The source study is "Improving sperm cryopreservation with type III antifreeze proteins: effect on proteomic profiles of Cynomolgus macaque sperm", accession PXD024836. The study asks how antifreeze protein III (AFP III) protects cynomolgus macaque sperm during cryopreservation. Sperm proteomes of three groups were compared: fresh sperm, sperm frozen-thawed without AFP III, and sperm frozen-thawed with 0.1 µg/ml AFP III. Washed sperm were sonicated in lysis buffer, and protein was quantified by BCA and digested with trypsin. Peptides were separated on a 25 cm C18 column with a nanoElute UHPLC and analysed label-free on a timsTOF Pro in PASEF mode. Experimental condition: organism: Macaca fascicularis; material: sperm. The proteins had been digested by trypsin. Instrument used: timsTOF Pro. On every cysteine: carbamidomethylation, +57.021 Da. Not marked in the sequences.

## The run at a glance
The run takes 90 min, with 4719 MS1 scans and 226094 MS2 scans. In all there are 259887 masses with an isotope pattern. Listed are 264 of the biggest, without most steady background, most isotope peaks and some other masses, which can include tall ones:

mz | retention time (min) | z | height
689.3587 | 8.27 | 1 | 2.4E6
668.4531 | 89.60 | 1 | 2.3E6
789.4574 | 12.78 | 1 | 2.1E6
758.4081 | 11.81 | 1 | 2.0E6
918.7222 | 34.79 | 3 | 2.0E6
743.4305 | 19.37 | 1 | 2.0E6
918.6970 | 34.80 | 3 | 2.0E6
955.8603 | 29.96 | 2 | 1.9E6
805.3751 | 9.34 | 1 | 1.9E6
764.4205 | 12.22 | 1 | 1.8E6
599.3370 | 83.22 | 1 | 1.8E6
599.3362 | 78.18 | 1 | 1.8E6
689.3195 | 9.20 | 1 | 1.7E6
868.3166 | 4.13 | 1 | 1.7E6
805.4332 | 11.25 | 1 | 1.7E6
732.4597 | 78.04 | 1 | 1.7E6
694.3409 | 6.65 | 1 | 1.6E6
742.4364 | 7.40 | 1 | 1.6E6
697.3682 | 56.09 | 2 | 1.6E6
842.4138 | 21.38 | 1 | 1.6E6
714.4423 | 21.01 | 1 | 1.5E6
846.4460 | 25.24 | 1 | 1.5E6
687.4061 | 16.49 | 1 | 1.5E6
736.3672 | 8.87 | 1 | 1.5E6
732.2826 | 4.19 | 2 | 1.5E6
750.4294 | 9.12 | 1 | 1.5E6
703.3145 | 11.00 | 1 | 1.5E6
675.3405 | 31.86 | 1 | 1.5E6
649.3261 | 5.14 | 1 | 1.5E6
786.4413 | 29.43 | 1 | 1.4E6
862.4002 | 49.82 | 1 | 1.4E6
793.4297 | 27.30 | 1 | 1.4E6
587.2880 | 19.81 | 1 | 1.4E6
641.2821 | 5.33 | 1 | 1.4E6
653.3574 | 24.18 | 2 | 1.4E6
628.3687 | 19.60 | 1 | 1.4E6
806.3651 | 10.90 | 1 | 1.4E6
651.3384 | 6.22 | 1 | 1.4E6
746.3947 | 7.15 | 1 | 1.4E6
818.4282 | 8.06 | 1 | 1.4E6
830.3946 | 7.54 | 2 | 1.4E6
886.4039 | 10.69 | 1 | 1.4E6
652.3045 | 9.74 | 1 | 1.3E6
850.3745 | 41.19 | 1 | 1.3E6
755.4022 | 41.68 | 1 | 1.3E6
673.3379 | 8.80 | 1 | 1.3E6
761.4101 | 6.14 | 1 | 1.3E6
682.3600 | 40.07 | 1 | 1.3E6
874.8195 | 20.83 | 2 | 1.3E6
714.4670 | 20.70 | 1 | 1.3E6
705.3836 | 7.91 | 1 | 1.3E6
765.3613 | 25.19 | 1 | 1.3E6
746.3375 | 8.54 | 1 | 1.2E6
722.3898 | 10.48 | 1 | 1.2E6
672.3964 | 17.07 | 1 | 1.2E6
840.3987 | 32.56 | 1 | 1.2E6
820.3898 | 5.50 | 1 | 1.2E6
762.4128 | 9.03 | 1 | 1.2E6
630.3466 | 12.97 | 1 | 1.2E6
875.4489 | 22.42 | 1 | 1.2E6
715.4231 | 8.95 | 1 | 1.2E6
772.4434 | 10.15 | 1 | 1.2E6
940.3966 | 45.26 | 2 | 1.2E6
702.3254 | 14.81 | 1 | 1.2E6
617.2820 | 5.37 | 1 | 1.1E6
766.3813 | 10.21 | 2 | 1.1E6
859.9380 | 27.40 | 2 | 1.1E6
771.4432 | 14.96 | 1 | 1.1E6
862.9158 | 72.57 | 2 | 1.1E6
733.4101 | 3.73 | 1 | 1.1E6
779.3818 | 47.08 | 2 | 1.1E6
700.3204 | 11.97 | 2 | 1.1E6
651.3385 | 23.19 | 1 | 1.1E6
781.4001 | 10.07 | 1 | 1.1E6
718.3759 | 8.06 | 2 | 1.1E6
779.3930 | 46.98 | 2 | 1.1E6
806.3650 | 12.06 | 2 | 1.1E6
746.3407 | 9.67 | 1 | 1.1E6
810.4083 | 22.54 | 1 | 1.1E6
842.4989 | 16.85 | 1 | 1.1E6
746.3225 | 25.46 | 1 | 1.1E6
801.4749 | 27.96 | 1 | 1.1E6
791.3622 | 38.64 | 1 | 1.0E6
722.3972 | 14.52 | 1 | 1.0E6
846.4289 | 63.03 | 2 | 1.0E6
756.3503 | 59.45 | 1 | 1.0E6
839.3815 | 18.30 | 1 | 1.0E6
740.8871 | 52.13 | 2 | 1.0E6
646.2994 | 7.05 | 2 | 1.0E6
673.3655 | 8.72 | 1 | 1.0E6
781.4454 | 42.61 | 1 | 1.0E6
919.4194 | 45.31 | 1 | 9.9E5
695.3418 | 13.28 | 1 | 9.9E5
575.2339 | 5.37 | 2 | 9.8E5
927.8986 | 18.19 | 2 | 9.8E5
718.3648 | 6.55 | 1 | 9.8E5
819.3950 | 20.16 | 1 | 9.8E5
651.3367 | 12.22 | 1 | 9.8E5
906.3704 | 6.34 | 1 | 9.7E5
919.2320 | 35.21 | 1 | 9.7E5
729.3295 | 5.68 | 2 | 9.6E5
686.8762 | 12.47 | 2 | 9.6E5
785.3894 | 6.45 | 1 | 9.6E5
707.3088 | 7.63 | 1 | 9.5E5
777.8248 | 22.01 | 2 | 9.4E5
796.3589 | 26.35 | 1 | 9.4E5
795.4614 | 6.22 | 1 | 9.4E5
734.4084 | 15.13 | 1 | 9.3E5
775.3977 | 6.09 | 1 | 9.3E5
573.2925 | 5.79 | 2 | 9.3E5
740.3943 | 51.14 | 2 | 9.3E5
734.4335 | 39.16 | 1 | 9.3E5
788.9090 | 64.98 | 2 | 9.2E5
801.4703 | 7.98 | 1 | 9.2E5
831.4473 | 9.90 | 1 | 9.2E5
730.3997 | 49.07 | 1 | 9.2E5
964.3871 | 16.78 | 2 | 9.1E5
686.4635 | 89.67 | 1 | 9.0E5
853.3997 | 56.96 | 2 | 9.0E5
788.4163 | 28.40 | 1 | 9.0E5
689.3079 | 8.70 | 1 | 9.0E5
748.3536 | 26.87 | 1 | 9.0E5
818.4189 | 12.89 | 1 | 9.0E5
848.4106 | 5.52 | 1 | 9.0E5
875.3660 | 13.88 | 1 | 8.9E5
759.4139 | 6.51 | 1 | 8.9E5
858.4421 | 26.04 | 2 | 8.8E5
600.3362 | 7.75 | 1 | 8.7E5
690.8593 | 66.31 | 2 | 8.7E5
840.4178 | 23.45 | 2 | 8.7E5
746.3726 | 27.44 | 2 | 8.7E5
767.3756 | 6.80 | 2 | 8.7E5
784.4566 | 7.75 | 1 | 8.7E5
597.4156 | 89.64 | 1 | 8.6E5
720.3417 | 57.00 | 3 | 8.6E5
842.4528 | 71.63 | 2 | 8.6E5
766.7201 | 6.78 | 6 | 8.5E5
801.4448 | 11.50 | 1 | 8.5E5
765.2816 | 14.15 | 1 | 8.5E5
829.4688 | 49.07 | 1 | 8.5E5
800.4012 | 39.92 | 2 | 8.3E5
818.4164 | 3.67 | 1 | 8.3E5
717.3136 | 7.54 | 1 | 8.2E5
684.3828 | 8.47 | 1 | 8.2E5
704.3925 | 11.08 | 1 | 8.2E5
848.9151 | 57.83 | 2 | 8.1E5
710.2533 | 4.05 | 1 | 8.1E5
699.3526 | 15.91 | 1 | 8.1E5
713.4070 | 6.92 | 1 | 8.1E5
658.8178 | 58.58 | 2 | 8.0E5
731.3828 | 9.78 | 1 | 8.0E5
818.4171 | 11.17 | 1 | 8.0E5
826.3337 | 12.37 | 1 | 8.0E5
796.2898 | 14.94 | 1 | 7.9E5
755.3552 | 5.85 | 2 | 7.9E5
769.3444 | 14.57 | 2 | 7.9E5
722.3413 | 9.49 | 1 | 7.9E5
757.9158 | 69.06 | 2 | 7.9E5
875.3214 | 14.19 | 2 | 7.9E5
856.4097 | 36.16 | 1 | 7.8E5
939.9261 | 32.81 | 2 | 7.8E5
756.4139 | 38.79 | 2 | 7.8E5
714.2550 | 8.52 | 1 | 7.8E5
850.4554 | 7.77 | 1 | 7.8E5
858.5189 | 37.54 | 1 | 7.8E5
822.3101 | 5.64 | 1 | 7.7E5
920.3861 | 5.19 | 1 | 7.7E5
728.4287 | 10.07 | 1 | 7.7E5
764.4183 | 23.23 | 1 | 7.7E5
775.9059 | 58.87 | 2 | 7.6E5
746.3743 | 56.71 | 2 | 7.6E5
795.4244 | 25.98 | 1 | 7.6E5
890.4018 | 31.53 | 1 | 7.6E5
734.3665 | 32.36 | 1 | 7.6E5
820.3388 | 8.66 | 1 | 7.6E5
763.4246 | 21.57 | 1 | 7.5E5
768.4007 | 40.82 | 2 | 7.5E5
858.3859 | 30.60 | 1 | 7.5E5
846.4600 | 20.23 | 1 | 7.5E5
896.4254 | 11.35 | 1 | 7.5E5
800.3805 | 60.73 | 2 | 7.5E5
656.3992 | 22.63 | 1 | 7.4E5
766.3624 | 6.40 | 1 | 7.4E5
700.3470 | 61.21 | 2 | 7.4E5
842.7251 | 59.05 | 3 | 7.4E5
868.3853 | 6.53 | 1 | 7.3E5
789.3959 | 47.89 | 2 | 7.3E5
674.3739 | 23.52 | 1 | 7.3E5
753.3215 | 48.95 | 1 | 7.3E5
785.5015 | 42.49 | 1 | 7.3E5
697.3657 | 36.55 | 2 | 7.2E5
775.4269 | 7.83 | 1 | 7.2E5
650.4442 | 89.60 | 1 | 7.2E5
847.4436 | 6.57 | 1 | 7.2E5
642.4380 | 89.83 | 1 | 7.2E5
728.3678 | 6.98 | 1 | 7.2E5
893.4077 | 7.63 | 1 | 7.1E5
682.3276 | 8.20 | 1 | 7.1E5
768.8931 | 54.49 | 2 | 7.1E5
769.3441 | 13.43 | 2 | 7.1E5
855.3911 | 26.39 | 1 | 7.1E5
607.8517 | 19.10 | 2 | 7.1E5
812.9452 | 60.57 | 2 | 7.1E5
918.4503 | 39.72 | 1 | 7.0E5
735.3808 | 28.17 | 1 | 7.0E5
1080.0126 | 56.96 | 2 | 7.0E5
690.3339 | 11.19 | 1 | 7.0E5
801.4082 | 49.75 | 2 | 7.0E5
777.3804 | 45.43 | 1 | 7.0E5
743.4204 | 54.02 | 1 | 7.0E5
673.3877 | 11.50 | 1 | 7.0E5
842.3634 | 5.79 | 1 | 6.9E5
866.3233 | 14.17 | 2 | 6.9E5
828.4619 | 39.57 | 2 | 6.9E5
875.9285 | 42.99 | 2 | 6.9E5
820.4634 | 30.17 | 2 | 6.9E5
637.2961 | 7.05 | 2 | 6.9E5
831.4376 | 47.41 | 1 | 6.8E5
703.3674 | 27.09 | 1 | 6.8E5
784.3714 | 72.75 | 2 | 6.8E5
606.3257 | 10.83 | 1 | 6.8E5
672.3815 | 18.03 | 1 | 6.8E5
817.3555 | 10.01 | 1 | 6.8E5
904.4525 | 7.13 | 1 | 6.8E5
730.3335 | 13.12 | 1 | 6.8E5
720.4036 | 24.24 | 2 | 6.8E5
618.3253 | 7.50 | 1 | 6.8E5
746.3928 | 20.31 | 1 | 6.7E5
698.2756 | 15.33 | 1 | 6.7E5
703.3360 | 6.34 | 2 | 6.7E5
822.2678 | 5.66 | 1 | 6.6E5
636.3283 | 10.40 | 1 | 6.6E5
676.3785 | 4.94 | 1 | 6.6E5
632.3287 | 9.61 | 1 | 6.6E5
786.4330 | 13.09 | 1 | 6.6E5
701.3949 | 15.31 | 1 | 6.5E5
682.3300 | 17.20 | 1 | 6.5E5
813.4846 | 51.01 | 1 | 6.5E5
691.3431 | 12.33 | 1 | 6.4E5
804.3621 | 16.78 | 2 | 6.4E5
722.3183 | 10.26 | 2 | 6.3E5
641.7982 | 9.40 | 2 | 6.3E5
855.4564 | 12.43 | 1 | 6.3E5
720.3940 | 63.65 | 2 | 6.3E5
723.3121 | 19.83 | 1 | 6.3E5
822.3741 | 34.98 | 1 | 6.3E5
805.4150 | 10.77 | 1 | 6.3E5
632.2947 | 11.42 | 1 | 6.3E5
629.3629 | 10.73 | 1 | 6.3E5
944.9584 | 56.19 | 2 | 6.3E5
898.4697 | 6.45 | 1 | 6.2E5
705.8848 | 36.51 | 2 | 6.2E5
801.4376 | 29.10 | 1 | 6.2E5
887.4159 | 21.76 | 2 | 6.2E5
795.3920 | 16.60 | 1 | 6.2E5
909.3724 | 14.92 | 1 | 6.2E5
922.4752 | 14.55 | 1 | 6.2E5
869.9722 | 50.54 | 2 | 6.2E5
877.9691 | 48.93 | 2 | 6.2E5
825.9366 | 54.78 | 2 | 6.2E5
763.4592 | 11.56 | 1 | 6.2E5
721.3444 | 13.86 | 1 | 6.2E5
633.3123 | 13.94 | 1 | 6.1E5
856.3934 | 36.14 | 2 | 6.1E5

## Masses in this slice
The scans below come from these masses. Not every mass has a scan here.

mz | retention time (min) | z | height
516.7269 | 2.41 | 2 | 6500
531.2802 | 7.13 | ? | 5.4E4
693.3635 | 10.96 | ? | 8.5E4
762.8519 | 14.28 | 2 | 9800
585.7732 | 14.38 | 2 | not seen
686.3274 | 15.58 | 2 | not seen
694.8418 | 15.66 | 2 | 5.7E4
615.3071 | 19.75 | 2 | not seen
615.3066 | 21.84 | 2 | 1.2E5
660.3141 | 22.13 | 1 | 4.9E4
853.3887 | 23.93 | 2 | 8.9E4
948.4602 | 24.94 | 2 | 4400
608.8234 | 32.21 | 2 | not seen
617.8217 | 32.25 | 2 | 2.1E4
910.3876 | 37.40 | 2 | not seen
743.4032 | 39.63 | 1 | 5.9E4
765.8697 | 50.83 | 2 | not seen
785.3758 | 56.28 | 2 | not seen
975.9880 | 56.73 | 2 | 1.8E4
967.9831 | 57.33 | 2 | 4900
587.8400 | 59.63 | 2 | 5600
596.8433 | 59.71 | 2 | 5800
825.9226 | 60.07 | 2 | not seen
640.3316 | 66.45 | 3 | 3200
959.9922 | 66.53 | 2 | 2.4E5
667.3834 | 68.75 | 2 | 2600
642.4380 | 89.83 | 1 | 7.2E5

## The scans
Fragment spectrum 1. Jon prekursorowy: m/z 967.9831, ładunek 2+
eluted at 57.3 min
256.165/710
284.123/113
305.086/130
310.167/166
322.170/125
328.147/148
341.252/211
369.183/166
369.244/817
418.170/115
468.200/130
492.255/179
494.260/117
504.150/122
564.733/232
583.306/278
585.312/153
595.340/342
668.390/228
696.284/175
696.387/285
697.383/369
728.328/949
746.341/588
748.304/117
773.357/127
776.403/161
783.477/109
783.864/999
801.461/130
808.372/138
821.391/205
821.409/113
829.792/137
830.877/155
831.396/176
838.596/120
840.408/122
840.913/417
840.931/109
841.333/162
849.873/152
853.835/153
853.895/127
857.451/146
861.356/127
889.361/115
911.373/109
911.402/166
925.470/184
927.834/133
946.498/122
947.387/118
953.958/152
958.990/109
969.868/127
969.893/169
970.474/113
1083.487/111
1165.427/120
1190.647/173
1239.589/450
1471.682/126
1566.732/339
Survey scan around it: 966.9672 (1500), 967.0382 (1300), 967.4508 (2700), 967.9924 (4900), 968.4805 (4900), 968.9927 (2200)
Candidates:
* LAALPETPPAIDW[Oxidation]AYYK (doubtful)
Matched peaks:
| m/z | ion |
|---|---|
| 256.165 | b3 |
| 310.167 | y2 |
| 328.147 | int PET |
| 341.252 | a4 |
| 369.244 | b4 |
| 595.340 | b6 |
| 668.390 | a7 |
| 696.387 | b7 |
| 746.341 | y5 |
| 783.864 | y13++ |
| 831.396 | y14-H2O++ |
| 840.408 | y14++ |
| 861.356 | y6 |
| 958.990 | prec-H2O++ |
| 1239.589 | y10 |
| 1566.732 | y13 |

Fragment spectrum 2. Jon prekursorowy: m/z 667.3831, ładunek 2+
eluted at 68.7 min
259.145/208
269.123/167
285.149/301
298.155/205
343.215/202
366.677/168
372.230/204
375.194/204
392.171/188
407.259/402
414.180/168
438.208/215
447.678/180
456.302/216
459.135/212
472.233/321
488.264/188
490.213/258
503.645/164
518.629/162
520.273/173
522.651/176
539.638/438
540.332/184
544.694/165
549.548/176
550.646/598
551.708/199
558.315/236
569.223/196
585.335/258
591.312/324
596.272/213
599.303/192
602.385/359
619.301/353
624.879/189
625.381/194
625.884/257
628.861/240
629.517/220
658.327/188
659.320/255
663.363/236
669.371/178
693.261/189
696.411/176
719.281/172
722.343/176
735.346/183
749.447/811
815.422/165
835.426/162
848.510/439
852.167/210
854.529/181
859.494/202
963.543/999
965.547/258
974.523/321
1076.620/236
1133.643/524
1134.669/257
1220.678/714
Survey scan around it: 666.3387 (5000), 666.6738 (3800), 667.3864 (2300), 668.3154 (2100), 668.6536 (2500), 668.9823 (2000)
Candidates:
* ISGLDVFQITLK (confident)
Matched peaks:
| m/z | ion |
|---|---|
| 558.315 | y10-H2O++ |
| 602.385 | y5 |
| 749.447 | y6 |
| 848.510 | y7 |
| 963.543 | y8 |
| 1076.620 | y9 |
| 1133.643 | y10 |
| 1220.678 | y11 |

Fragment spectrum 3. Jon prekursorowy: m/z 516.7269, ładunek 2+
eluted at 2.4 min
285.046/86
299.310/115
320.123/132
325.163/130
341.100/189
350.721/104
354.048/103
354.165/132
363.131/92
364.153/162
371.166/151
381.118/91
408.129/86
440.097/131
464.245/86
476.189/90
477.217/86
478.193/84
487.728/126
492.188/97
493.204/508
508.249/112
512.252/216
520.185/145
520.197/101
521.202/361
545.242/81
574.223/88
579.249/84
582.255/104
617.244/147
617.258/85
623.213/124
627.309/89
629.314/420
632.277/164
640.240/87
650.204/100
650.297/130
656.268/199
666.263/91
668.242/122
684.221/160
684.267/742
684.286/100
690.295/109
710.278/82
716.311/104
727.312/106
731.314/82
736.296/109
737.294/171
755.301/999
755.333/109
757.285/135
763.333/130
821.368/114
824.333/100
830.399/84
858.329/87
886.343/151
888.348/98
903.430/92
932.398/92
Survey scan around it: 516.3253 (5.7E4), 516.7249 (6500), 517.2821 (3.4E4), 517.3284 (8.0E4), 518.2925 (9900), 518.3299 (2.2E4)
Candidates:
* ET[Dehydrated]GNHYAMK (tentative)
* E[Dehydrated]TGNHYAMK (doubtful)
Matched peaks (first sequence):
| m/z | ion |
|---|---|
| 325.163 | y5++ |
| 512.252 | y4 |
| 521.202 | b5 |
| 632.277 | y5-NH3 |
| 656.268 | a6 |
| 666.263 | b6-H2O |
| 684.267 | b6 |
| 727.312 | a7 |
| 737.294 | b7-H2O |
| 755.301 | b7 |
| 886.343 | b8 |
| 903.430 | y8 |

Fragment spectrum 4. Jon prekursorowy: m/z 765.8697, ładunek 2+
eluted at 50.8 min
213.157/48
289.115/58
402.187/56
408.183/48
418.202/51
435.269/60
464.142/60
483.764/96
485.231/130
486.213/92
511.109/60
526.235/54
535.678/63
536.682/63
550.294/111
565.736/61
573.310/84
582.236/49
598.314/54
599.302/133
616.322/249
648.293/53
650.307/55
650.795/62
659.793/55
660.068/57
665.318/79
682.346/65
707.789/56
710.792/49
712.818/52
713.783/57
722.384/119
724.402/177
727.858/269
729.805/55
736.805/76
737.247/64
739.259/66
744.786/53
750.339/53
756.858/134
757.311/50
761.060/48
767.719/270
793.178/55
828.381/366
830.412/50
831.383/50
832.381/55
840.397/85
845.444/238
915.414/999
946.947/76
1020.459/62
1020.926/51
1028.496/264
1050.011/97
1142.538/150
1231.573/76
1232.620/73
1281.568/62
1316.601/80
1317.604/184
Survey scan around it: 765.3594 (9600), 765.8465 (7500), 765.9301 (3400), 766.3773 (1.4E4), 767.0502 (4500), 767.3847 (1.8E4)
Candidates:
* TLSSNISYN[Deamidated]DFLR (confident)
Matched peaks:
| m/z | ion |
|---|---|
| 435.269 | y3 |
| 485.231 | b5-H2O |
| 486.213 | b5-NH3 |
| 550.294 | y4 |
| 598.314 | b6-H2O |
| 599.302 | b6-NH3 |
| 616.322 | b6 |
| 648.293 | y5-NH3 |
| 665.318 | y5 |
| 756.858 | prec-H2O++ |
| 828.381 | y6 |
| 915.414 | y7 |
| 1028.496 | y8 |
| 1142.538 | y9 |
| 1316.601 | y11 |

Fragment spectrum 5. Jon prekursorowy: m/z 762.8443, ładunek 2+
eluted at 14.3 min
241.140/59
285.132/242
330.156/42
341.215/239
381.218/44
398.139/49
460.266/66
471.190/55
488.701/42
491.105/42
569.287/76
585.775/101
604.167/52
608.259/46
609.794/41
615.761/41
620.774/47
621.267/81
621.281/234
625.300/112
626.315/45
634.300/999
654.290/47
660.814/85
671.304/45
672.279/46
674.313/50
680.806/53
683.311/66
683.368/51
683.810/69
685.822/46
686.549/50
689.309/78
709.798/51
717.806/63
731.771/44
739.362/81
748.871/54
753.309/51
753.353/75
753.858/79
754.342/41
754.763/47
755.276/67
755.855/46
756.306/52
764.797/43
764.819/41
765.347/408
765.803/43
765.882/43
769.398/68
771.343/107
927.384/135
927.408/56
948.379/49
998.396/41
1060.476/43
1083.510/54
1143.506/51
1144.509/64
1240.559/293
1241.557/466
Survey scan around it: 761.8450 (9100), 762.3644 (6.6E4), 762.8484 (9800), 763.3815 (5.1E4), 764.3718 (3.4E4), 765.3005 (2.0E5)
Candidates:
* FHPSEGVSDTSFSK (fairly confident)
Matched peaks:
| m/z | ion |
|---|---|
| 285.132 | b2 |
| 569.287 | y5 |
| 620.774 | y12++ |
| 680.806 | y13-NH3++ |
| 689.309 | y13++ |
| 754.342 | b7 |
| 771.343 | y7 |
| 1143.506 | y11 |
| 1144.509 | y11 isotope |
| 1240.559 | y12 |

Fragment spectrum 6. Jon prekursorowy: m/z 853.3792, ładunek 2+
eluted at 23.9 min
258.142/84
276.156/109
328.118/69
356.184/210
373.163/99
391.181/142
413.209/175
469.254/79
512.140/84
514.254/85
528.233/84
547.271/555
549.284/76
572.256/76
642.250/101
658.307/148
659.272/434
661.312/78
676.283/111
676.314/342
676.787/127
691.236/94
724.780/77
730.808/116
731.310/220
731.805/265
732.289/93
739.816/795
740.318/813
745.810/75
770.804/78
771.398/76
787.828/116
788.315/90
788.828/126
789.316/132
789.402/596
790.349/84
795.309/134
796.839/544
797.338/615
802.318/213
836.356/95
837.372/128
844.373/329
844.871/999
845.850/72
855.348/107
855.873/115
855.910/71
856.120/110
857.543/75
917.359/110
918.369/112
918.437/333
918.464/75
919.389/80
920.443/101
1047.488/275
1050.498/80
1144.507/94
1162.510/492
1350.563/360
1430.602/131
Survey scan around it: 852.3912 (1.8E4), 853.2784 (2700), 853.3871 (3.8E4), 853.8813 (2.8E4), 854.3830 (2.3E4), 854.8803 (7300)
Candidates:
* INQGMDEELERDEK (confident)
Matched peaks:
| m/z | ion |
|---|---|
| 258.142 | y2-H2O |
| 276.156 | y2 |
| 356.184 | b3 |
| 373.163 | y3-H2O |
| 391.181 | y3 |
| 413.209 | b4 |
| 514.254 | int LERD |
| 547.271 | y4 |
| 642.250 | b6-NH3 |
| 658.307 | b11++ |
| 659.272 | b6 |
| 676.314 | y5 |
| 730.808 | y12-H2O++ |
| 731.310 | y12-NH3++ |
| 739.816 | y12++ |
| 740.318 | y12++ isotope |
| 771.398 | y6-H2O |
| 787.828 | y13-H2O++ |
| 788.315 | b7 |
| 789.402 | y6 |
| 796.839 | y13++ |
| 797.338 | y13++ isotope |
| 844.373 | prec-H2O++ |
| 844.871 | prec-NH3++ |
| 917.359 | b8 |
| 918.369 | b8 isotope |
| 918.437 | y7 |
| 1047.488 | y8 |
| 1144.507 | y9-H2O |
| 1162.510 | y9 |
| 1350.563 | y11 |
| 1430.602 | b12 |

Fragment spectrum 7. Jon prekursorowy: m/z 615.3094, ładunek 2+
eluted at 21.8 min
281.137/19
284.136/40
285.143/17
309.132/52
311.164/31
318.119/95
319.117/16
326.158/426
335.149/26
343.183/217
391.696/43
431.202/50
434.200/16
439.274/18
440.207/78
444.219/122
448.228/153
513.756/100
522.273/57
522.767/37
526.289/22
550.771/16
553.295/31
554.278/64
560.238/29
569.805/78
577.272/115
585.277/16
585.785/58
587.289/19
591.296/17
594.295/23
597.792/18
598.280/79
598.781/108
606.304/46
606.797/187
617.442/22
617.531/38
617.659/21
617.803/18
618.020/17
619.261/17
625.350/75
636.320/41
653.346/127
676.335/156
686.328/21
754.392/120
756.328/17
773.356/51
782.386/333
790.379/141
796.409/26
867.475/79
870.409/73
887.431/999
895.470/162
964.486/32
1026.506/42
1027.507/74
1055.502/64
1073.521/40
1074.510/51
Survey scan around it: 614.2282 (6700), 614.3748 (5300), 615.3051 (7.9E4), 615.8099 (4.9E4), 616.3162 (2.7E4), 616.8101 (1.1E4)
Candidates:
* WRPNVELCR (confident)
Matched peaks:
| m/z | ion |
|---|---|
| 318.119 | y2-NH3 |
| 326.158 | b2-NH3 |
| 335.149 | y2 |
| 343.183 | b2 |
| 391.696 | b6++ |
| 431.202 | y3-NH3 |
| 440.207 | int PNVE |
| 444.219 | y7++ |
| 448.228 | y3 |
| 513.756 | y8-NH3++ |
| 522.273 | y8++ |
| 553.295 | int PNVEL |
| 554.278 | b4 |
| 560.238 | y4-NH3 |
| 577.272 | y4 |
| 606.304 | prec-H2O++ |
| 606.797 | prec-NH3++ |
| 625.350 | a5 |
| 636.320 | b5-NH3 |
| 653.346 | b5 |
| 676.335 | y5 |
| 754.392 | a6 |
| 773.356 | y6-NH3 |
| 782.386 | b6 |
| 790.379 | y6 |
| 867.475 | a7 |
| 870.409 | y7-NH3 |
| 887.431 | y7 |
| 895.470 | b7 |
| 1026.506 | y8-NH3 |
| 1027.507 | a8 |
| 1055.502 | b8 |

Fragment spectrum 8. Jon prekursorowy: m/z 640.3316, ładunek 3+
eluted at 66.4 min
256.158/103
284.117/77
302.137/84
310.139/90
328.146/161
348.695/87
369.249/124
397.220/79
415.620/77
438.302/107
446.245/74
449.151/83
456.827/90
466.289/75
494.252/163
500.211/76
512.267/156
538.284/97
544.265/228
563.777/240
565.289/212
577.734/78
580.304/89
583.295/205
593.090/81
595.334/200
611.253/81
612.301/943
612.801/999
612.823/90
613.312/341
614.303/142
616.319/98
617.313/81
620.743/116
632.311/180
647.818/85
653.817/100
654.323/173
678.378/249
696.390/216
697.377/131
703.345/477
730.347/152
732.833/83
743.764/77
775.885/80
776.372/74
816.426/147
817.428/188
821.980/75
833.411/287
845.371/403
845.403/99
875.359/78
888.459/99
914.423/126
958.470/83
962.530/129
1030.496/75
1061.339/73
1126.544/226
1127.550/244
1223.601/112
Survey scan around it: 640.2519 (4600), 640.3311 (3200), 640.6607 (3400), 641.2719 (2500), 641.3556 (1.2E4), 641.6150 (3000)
Candidates:
* LAALPETPPAIDWAYYK (fairly confident)
Matched peaks:
| m/z | ion |
|---|---|
| 310.139 | int PET-H2O |
| 328.146 | int PET |
| 369.249 | b4 |
| 438.302 | a5 |
| 466.289 | b5 |
| 544.265 | y4 |
| 563.777 | y9++ |
| 595.334 | b6 |
| 612.301 | y10++ |
| 612.801 | y10++ isotope |
| 653.817 | y11-H2O++ |
| 654.323 | y11-NH3++ |
| 678.378 | b7-H2O |
| 696.390 | b7 |
| 730.347 | y5 |
| 775.885 | y13++ |
| 845.371 | y6 |
| 958.470 | y7 |
| 1126.544 | y9 |
| 1127.550 | y9 isotope |
| 1223.601 | y10 |

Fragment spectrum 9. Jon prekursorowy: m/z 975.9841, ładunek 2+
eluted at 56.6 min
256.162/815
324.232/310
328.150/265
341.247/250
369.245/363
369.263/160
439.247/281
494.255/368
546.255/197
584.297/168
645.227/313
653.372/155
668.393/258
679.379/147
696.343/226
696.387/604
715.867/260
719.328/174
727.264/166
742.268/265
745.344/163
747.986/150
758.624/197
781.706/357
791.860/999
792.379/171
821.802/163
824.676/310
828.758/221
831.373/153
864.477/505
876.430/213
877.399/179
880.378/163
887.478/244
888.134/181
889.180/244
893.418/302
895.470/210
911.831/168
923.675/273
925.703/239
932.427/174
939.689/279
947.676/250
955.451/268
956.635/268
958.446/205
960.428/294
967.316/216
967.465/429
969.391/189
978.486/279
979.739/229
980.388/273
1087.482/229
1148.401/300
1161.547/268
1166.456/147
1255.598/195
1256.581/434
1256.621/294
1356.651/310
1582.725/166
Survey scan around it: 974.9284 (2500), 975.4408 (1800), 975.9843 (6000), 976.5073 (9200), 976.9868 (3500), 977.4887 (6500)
Candidates: unassigned

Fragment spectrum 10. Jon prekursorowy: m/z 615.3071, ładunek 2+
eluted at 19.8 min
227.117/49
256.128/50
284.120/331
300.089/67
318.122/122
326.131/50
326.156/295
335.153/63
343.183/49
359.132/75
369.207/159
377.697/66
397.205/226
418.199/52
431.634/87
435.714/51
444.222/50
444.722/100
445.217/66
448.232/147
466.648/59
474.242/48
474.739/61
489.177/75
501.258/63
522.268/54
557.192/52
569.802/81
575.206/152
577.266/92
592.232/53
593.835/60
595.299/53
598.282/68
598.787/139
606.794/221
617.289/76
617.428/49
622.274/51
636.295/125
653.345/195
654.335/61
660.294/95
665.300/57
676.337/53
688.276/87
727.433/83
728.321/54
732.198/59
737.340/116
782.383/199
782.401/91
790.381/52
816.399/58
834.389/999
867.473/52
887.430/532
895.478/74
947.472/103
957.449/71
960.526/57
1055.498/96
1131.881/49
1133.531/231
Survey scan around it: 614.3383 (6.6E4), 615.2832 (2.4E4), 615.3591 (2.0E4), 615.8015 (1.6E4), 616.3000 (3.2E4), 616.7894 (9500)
Same precursor as scan 7, but 2 min earlier. Shared peaks include that scan's y2, y3, y4, y5, y6, y7, y7++ and y8++.
Candidates:
* WRPNVELCR (confident)
Matched peaks:
| m/z | ion |
|---|---|
| 318.122 | y2-NH3 |
| 326.156 | b2-NH3 |
| 335.153 | y2 |
| 343.183 | b2 |
| 435.714 | y7-NH3++ |
| 444.222 | y7++ |
| 448.232 | y3 |
| 522.268 | y8++ |
| 577.266 | y4 |
| 606.794 | prec-NH3++ |
| 653.345 | b5 |
| 676.337 | y5 |
| 782.401 | b6 |
| 790.381 | y6 |
| 867.473 | a7 |
| 887.430 | y7 |
| 895.478 | b7 |
| 1055.498 | b8 |

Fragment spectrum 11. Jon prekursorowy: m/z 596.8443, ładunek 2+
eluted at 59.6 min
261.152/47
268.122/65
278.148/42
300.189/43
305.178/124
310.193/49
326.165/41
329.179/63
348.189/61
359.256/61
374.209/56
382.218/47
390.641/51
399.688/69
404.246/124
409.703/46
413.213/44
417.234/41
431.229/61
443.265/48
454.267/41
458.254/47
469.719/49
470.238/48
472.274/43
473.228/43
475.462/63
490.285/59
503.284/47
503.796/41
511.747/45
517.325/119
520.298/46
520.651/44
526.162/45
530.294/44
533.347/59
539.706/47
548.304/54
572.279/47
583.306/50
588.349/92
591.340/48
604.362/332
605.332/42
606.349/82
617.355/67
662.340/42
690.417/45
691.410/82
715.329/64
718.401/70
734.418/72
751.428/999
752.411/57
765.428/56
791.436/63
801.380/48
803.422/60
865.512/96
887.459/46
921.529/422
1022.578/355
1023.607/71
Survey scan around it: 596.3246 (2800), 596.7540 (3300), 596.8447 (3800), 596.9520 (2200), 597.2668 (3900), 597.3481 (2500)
Candidates:
* AVTGIFSLVTGK (confident)
Matched peaks:
| m/z | ion |
|---|---|
| 300.189 | int SLV |
| 305.178 | y3 |
| 329.179 | b4 |
| 348.189 | int IFS |
| 404.246 | y4 |
| 503.284 | y10-NH3++ |
| 517.325 | y5 |
| 604.362 | y6 |
| 751.428 | y7 |
| 921.529 | y9 |
| 1022.578 | y10 |

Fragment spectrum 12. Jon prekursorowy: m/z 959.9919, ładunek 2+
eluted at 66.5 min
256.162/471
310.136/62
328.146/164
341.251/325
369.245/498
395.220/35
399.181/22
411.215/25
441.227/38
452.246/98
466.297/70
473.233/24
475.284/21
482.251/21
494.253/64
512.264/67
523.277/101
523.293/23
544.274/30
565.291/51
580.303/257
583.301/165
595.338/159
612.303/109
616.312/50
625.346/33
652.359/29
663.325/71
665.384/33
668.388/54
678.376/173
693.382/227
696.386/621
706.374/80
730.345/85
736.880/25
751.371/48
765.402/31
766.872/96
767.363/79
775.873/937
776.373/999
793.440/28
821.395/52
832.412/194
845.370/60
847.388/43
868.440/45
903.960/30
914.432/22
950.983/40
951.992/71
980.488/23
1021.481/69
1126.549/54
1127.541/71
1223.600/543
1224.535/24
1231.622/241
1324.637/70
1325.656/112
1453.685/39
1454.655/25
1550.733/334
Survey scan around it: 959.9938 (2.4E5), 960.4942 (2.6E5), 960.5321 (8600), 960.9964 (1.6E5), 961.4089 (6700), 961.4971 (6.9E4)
The same neutral mass as scan 8, at another charge and at about the same time. Shared peaks include scan 8's b7, y4, y5, y6, y9, y10, y10++ and y13++.
Candidates:
* LAALPETPPAIDWAYYK (confident)
Matched peaks:
| m/z | ion |
|---|---|
| 256.162 | b3 |
| 310.136 | int PET-H2O |
| 328.146 | int PET |
| 341.251 | a4 |
| 369.245 | b4 |
| 441.227 | int LPET |
| 466.297 | b5 |
| 473.233 | y3 |
| 494.253 | int PPAID |
| 544.274 | y4 |
| 595.338 | b6 |
| 612.303 | y10++ |
| 668.388 | a7 |
| 678.376 | b7-H2O |
| 696.386 | b7 |
| 730.345 | y5 |
| 766.872 | y13-H2O++ |
| 767.363 | y13-NH3++ |
| 775.873 | y13++ |
| 776.373 | y13++ isotope |
| 793.440 | b8 |
| 832.412 | y14++ |
| 845.370 | y6 |
| 950.983 | prec-H2O++ |
| 1126.549 | y9 |
| 1223.600 | y10 |
| 1324.637 | y11 |
| 1453.685 | y12 |
| 1550.733 | y13 |

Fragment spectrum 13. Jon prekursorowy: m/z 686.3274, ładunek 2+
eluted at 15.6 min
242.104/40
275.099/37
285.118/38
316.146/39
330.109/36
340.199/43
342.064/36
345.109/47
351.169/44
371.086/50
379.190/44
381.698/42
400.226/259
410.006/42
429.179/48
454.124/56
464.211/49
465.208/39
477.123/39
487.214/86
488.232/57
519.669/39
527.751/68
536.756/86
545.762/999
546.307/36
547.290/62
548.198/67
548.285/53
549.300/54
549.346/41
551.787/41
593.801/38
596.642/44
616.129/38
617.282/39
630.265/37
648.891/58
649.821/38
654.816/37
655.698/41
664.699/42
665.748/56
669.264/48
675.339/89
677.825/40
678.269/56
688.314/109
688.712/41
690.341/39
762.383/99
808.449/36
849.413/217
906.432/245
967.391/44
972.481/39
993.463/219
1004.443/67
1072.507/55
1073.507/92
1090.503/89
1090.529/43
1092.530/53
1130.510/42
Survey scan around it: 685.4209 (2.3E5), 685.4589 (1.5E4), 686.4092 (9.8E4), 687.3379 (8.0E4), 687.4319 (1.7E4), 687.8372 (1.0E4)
Candidates:
* GQ[Ammonia-loss]LPSGSSQFPQR (leaning)
Matched peaks:
| m/z | ion |
|---|---|
| 379.190 | b4 |
| 381.698 | y6++ |
| 400.226 | y3 |
| 488.232 | y9-H2O++ |
| 536.756 | y10-H2O++ |
| 545.762 | y10++ |
| 547.290 | y4 |
| 677.825 | prec-NH3++ |
| 762.383 | y6 |
| 849.413 | y7 |
| 906.432 | y8 |
| 993.463 | y9 |
| 1072.507 | y10-H2O |
| 1090.529 | y10 |

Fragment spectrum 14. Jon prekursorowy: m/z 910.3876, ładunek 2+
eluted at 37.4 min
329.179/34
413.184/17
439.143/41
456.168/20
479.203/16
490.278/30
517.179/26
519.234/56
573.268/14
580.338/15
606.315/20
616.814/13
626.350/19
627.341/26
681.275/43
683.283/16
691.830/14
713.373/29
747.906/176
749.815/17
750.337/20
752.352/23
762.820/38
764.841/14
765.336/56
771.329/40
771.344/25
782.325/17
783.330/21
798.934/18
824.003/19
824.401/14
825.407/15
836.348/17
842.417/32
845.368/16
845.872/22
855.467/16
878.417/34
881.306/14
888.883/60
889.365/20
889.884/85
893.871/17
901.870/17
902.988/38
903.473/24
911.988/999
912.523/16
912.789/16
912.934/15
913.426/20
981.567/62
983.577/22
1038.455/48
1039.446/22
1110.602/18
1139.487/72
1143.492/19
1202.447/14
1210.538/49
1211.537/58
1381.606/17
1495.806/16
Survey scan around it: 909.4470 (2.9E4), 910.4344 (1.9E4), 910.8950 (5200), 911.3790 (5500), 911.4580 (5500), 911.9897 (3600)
Candidates:
* MFCK[Carbamyl]ATCLCDTEIK (fairly confident)
Matched peaks:
| m/z | ion |
|---|---|
| 439.143 | b3 |
| 490.278 | y4 |
| 681.275 | b5 |
| 762.820 | y12-NH3++ |
| 765.336 | y6 |
| 771.344 | y12++ |
| 782.325 | b6 |
| 836.348 | y13-NH3++ |
| 878.417 | y7 |
| 901.870 | prec-NH3++ |
| 1038.455 | y8 |
| 1139.487 | y9 |
| 1210.538 | y10 |
| 1211.537 | y10 isotope |
| 1381.606 | y11 |

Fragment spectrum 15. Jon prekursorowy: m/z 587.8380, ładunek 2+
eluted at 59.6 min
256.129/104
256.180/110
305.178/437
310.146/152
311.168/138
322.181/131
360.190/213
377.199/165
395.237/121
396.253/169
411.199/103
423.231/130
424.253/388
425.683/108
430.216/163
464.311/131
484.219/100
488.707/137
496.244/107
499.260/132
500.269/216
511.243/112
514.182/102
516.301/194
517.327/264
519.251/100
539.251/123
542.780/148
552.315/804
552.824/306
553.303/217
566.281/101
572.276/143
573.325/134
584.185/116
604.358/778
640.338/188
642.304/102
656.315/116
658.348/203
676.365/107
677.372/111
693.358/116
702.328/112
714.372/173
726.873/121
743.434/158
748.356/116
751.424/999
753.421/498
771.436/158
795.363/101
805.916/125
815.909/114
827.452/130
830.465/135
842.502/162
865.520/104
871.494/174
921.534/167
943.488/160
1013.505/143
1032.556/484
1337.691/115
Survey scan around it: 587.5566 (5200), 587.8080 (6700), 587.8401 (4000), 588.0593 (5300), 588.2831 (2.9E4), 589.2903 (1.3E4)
Compared with scan 11, the neutral mass is about 18.01 Da lighter. The peaks in common include that scan's y3, y5, y6, y7 and y9. Shifted by that mass: that scan's b4 to 311.168.
Candidates:
* AVT[Dehydrated]GIFSLVTGK (fairly confident)
Matched peaks:
| m/z | ion |
|---|---|
| 305.178 | y3 |
| 311.168 | b4 |
| 396.253 | a5 |
| 424.253 | b5 |
| 517.327 | y5 |
| 552.315 | y11++ |
| 553.303 | b6-H2O |
| 604.358 | y6 |
| 640.338 | b7-H2O |
| 658.348 | b7 |
| 743.434 | a8 |
| 751.424 | y7 |
| 753.421 | b8-H2O |
| 771.436 | b8 |
| 921.534 | y9 |

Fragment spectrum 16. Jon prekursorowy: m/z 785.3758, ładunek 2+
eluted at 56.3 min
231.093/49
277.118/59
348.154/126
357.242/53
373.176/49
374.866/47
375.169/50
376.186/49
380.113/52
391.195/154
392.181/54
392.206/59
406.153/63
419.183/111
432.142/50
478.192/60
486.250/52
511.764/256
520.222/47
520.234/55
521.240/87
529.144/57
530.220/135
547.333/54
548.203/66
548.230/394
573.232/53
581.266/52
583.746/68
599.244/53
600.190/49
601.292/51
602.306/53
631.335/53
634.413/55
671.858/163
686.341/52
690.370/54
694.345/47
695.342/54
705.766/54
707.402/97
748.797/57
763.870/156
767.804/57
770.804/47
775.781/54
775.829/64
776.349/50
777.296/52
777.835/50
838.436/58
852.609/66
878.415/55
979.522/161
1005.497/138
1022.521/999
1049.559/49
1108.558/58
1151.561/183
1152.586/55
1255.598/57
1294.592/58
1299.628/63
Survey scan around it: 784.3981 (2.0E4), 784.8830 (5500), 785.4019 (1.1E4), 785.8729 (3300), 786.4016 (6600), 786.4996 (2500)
Candidates:
* EAAFEPSMEK[Carbamyl]IFK (doubtful)
* EAAFEPSMEKIFK[Carbamyl] (doubtful)
Matched peaks (first sequence):
| m/z | ion |
|---|---|
| 348.154 | int AFE |
| 391.195 | a4 |
| 419.183 | b4 |
| 511.764 | y8++ |
| 520.234 | a5 |
| 530.220 | b5-H2O |
| 548.230 | b5 |
| 690.370 | y5-NH3 |
| 707.402 | y5 |
| 838.436 | y6 |
| 1005.497 | y8-NH3 |
| 1022.521 | y8 |
| 1151.561 | y9 |

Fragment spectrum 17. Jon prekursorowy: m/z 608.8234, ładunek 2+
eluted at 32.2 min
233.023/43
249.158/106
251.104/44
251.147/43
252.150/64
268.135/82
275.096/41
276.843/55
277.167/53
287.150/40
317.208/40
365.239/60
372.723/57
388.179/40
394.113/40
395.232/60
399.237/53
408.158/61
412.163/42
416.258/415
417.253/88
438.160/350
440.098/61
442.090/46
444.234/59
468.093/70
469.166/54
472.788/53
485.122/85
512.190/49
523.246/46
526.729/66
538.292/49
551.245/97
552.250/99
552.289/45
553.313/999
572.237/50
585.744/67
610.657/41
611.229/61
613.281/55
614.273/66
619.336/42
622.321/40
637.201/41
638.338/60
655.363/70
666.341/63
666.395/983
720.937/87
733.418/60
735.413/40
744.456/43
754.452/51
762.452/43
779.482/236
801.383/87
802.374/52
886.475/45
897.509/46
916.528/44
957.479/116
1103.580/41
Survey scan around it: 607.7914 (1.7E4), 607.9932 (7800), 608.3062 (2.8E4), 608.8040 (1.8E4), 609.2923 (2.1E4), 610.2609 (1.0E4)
Candidates:
* [Glu->pyro-Glu]-EYYLLHLQR (tentative)
Matched peaks:
| m/z | ion |
|---|---|
| 251.147 | int LH |
| 275.096 | b2 |
| 416.258 | y3 |
| 438.160 | b3 |
| 523.246 | a4 |
| 551.245 | b4 |
| 553.313 | y4 |
| 666.395 | y5 |
| 762.452 | y6-NH3 |
| 779.482 | y6 |
| 801.383 | b6 |

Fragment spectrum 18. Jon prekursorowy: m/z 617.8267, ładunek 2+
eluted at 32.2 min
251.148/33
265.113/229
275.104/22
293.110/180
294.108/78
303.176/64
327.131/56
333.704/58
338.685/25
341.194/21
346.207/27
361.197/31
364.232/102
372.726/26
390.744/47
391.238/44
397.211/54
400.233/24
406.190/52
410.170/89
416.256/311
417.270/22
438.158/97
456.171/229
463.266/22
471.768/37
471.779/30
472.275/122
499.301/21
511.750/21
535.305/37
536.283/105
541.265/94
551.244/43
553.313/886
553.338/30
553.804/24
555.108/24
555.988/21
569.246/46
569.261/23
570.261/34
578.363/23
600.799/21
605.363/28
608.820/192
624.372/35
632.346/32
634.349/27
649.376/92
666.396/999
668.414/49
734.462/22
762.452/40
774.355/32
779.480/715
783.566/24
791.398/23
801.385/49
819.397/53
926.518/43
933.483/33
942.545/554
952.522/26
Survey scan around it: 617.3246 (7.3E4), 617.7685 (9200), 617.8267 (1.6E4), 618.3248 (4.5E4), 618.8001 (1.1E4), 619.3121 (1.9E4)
Candidates:
* EYYLLHLQR (confident)
Matched peaks:
| m/z | ion |
|---|---|
| 251.148 | int LH |
| 265.113 | a2 |
| 275.104 | b2-H2O |
| 293.110 | b2 |
| 303.176 | y2 |
| 327.131 | int YY |
| 333.704 | y5++ |
| 364.232 | int LLH |
| 416.256 | y3 |
| 438.158 | b3-H2O |
| 456.171 | b3 |
| 463.266 | y7-NH3++ |
| 471.779 | y7++ |
| 535.305 | y4-H2O |
| 536.283 | y4-NH3 |
| 551.244 | b4-H2O |
| 553.313 | y4 |
| 569.261 | b4 |
| 608.820 | prec-H2O++ |
| 649.376 | y5-NH3 |
| 666.396 | y5 |
| 762.452 | y6-NH3 |
| 779.480 | y6 |
| 791.398 | a6 |
| 801.385 | b6-H2O |
| 819.397 | b6 |
| 942.545 | y7 |

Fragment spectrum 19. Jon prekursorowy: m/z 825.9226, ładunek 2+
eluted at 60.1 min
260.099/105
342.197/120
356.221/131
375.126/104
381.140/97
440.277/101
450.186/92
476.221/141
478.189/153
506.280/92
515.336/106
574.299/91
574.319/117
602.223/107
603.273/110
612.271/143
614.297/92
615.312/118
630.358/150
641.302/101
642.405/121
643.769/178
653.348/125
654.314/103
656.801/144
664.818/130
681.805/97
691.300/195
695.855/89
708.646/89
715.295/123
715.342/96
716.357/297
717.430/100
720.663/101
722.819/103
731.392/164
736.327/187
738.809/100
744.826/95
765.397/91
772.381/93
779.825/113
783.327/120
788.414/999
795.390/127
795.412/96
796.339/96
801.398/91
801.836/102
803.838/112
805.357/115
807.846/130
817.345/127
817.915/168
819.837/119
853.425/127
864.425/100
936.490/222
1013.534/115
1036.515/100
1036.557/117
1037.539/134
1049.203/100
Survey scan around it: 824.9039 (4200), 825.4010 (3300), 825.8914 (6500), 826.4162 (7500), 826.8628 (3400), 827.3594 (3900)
Candidates:
* LLEMQTFGTN[Deamidated]NLLR (leaning)
* LLEMQTFGTNN[Deamidated]LLR (doubtful)
Matched peaks (first sequence):
| m/z | ion |
|---|---|
| 356.221 | b3 |
| 515.336 | y4 |
| 574.299 | y10-NH3++ |
| 615.312 | b5 |
| 630.358 | y5 |
| 716.357 | b6 |
| 731.392 | y6 |
| 788.414 | y7 |
| 1036.557 | y9 |

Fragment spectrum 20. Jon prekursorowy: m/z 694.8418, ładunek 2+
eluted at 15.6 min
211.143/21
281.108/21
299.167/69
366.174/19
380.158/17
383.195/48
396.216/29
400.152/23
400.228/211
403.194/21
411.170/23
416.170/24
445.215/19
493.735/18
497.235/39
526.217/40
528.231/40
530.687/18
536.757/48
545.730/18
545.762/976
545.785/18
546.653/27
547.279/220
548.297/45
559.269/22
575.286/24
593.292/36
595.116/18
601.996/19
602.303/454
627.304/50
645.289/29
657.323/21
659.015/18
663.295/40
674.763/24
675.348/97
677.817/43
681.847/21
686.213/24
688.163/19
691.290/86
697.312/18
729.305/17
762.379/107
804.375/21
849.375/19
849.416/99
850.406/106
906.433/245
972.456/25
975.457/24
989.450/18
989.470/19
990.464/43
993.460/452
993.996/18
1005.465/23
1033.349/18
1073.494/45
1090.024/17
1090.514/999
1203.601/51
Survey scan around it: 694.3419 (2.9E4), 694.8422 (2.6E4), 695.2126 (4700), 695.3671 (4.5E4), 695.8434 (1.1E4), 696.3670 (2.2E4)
Candidates:
* GQLPSGSSQFPQR (confident)
Matched peaks:
| m/z | ion |
|---|---|
| 211.143 | int LP |
| 299.167 | b3 |
| 383.195 | y3-NH3 |
| 396.216 | b4 |
| 400.228 | y3 |
| 416.170 | int PSGSS |
| 445.215 | y8-NH3++ |
| 497.235 | y9++ |
| 536.757 | y10-H2O++ |
| 545.762 | y10++ |
| 593.292 | y11-H2O++ |
| 602.303 | y11++ |
| 627.304 | b7 |
| 657.323 | y12-H2O++ |
| 675.348 | y5 |
| 697.312 | b8-NH3 |
| 762.379 | y6 |
| 849.416 | y7 |
| 906.433 | y8 |
| 975.457 | y9-H2O |
| 989.470 | b10 |
| 993.460 | y9 |
| 1073.494 | y10-NH3 |
| 1090.514 | y10 |
| 1203.601 | y11 |

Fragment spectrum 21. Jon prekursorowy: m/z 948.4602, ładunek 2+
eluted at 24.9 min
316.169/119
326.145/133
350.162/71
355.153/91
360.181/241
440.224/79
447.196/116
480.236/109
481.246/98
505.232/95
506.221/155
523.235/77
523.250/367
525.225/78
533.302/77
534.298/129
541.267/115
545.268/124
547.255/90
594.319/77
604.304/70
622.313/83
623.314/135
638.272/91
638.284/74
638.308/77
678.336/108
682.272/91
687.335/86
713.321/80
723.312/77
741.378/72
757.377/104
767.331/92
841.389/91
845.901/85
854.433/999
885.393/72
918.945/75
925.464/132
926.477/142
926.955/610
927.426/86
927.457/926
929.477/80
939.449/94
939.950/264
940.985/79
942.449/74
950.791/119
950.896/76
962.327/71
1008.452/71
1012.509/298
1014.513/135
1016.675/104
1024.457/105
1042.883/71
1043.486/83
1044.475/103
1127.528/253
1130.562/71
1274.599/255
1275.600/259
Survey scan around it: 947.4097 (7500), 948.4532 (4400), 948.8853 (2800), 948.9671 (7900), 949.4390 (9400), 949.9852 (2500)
Candidates:
* STK[Carbamyl]YVFDSAPSHSISAR (doubtful)
Matched peaks:
| m/z | ion |
|---|---|
| 360.181 | b3 |
| 505.232 | b4-H2O |
| 506.221 | b4-NH3 |
| 523.250 | b4 |
| 525.225 | int YVFD |
| 533.302 | y5 |
| 594.319 | a5 |
| 604.304 | b5-H2O |
| 622.313 | b5 |
| 678.336 | y13-H2O++ |
| 687.335 | y13++ |
| 757.377 | y7 |
| 845.901 | y15-NH3++ |
| 854.433 | y8 |
| 925.464 | y9 |
| 939.449 | prec-H2O++ |
| 939.950 | prec-NH3++ |
| 1012.509 | y10 |
| 1024.457 | b9-H2O |
| 1127.528 | y11 |
| 1274.599 | y12 |
| 1275.600 | y12 isotope |

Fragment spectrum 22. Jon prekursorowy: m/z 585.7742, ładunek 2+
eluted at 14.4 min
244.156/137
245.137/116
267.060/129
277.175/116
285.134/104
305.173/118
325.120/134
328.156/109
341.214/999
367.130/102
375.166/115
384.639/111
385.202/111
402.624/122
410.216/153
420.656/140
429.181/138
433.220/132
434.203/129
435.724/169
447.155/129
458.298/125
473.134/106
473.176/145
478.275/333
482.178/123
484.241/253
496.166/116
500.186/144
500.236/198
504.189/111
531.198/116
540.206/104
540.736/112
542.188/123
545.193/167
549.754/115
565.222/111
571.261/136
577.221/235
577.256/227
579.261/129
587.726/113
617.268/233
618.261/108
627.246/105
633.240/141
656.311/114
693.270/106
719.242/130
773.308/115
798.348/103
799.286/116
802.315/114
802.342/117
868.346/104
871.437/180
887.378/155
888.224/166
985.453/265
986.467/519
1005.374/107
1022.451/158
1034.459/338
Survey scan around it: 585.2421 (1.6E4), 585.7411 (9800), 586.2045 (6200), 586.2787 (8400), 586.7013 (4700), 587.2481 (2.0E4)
Candidates:
* GQDTYQHPPK (confident)
Matched peaks:
| m/z | ion |
|---|---|
| 341.214 | y3 |
| 385.202 | y6++ |
| 435.724 | y7++ |
| 478.275 | y4 |
| 565.222 | b5 |
| 577.256 | prec-NH3++ |
| 693.270 | b6 |
| 985.453 | y8 |

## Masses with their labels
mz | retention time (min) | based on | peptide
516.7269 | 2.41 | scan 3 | ET[Dehydrated]GNHYAMK (site uncertain)
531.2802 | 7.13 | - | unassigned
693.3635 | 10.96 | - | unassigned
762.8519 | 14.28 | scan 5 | FHPSEGVSDTSFSK
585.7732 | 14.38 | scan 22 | GQDTYQHPPK
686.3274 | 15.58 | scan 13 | GQ[Ammonia-loss]LPSGSSQFPQR (uncertain)
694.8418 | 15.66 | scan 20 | GQLPSGSSQFPQR
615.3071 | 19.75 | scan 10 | WRPNVELCR
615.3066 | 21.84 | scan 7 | WRPNVELCR
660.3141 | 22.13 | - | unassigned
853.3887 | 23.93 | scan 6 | INQGMDEELERDEK
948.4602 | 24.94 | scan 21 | STK[Carbamyl]YVFDSAPSHSISAR (only a guess)
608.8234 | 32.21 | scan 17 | [Glu->pyro-Glu]-EYYLLHLQR (uncertain)
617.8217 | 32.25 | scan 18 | EYYLLHLQR
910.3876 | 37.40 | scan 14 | MFCK[Carbamyl]ATCLCDTEIK
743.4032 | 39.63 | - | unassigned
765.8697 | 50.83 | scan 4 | TLSSNISYN[Deamidated]DFLR
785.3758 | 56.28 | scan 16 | EAAFEPSMEK[Carbamyl]IFK (only a guess)
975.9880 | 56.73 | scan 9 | unassigned
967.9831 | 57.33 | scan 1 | LAALPETPPAIDW[Oxidation]AYYK (only a guess)
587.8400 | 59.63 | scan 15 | AVT[Dehydrated]GIFSLVTGK
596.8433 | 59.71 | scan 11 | AVTGIFSLVTGK
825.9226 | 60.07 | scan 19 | LLEMQTFGTN[Deamidated]NLLR (site uncertain)
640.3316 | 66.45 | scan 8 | LAALPETPPAIDWAYYK
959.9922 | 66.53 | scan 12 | LAALPETPPAIDWAYYK
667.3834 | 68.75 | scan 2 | ISGLDVFQITLK
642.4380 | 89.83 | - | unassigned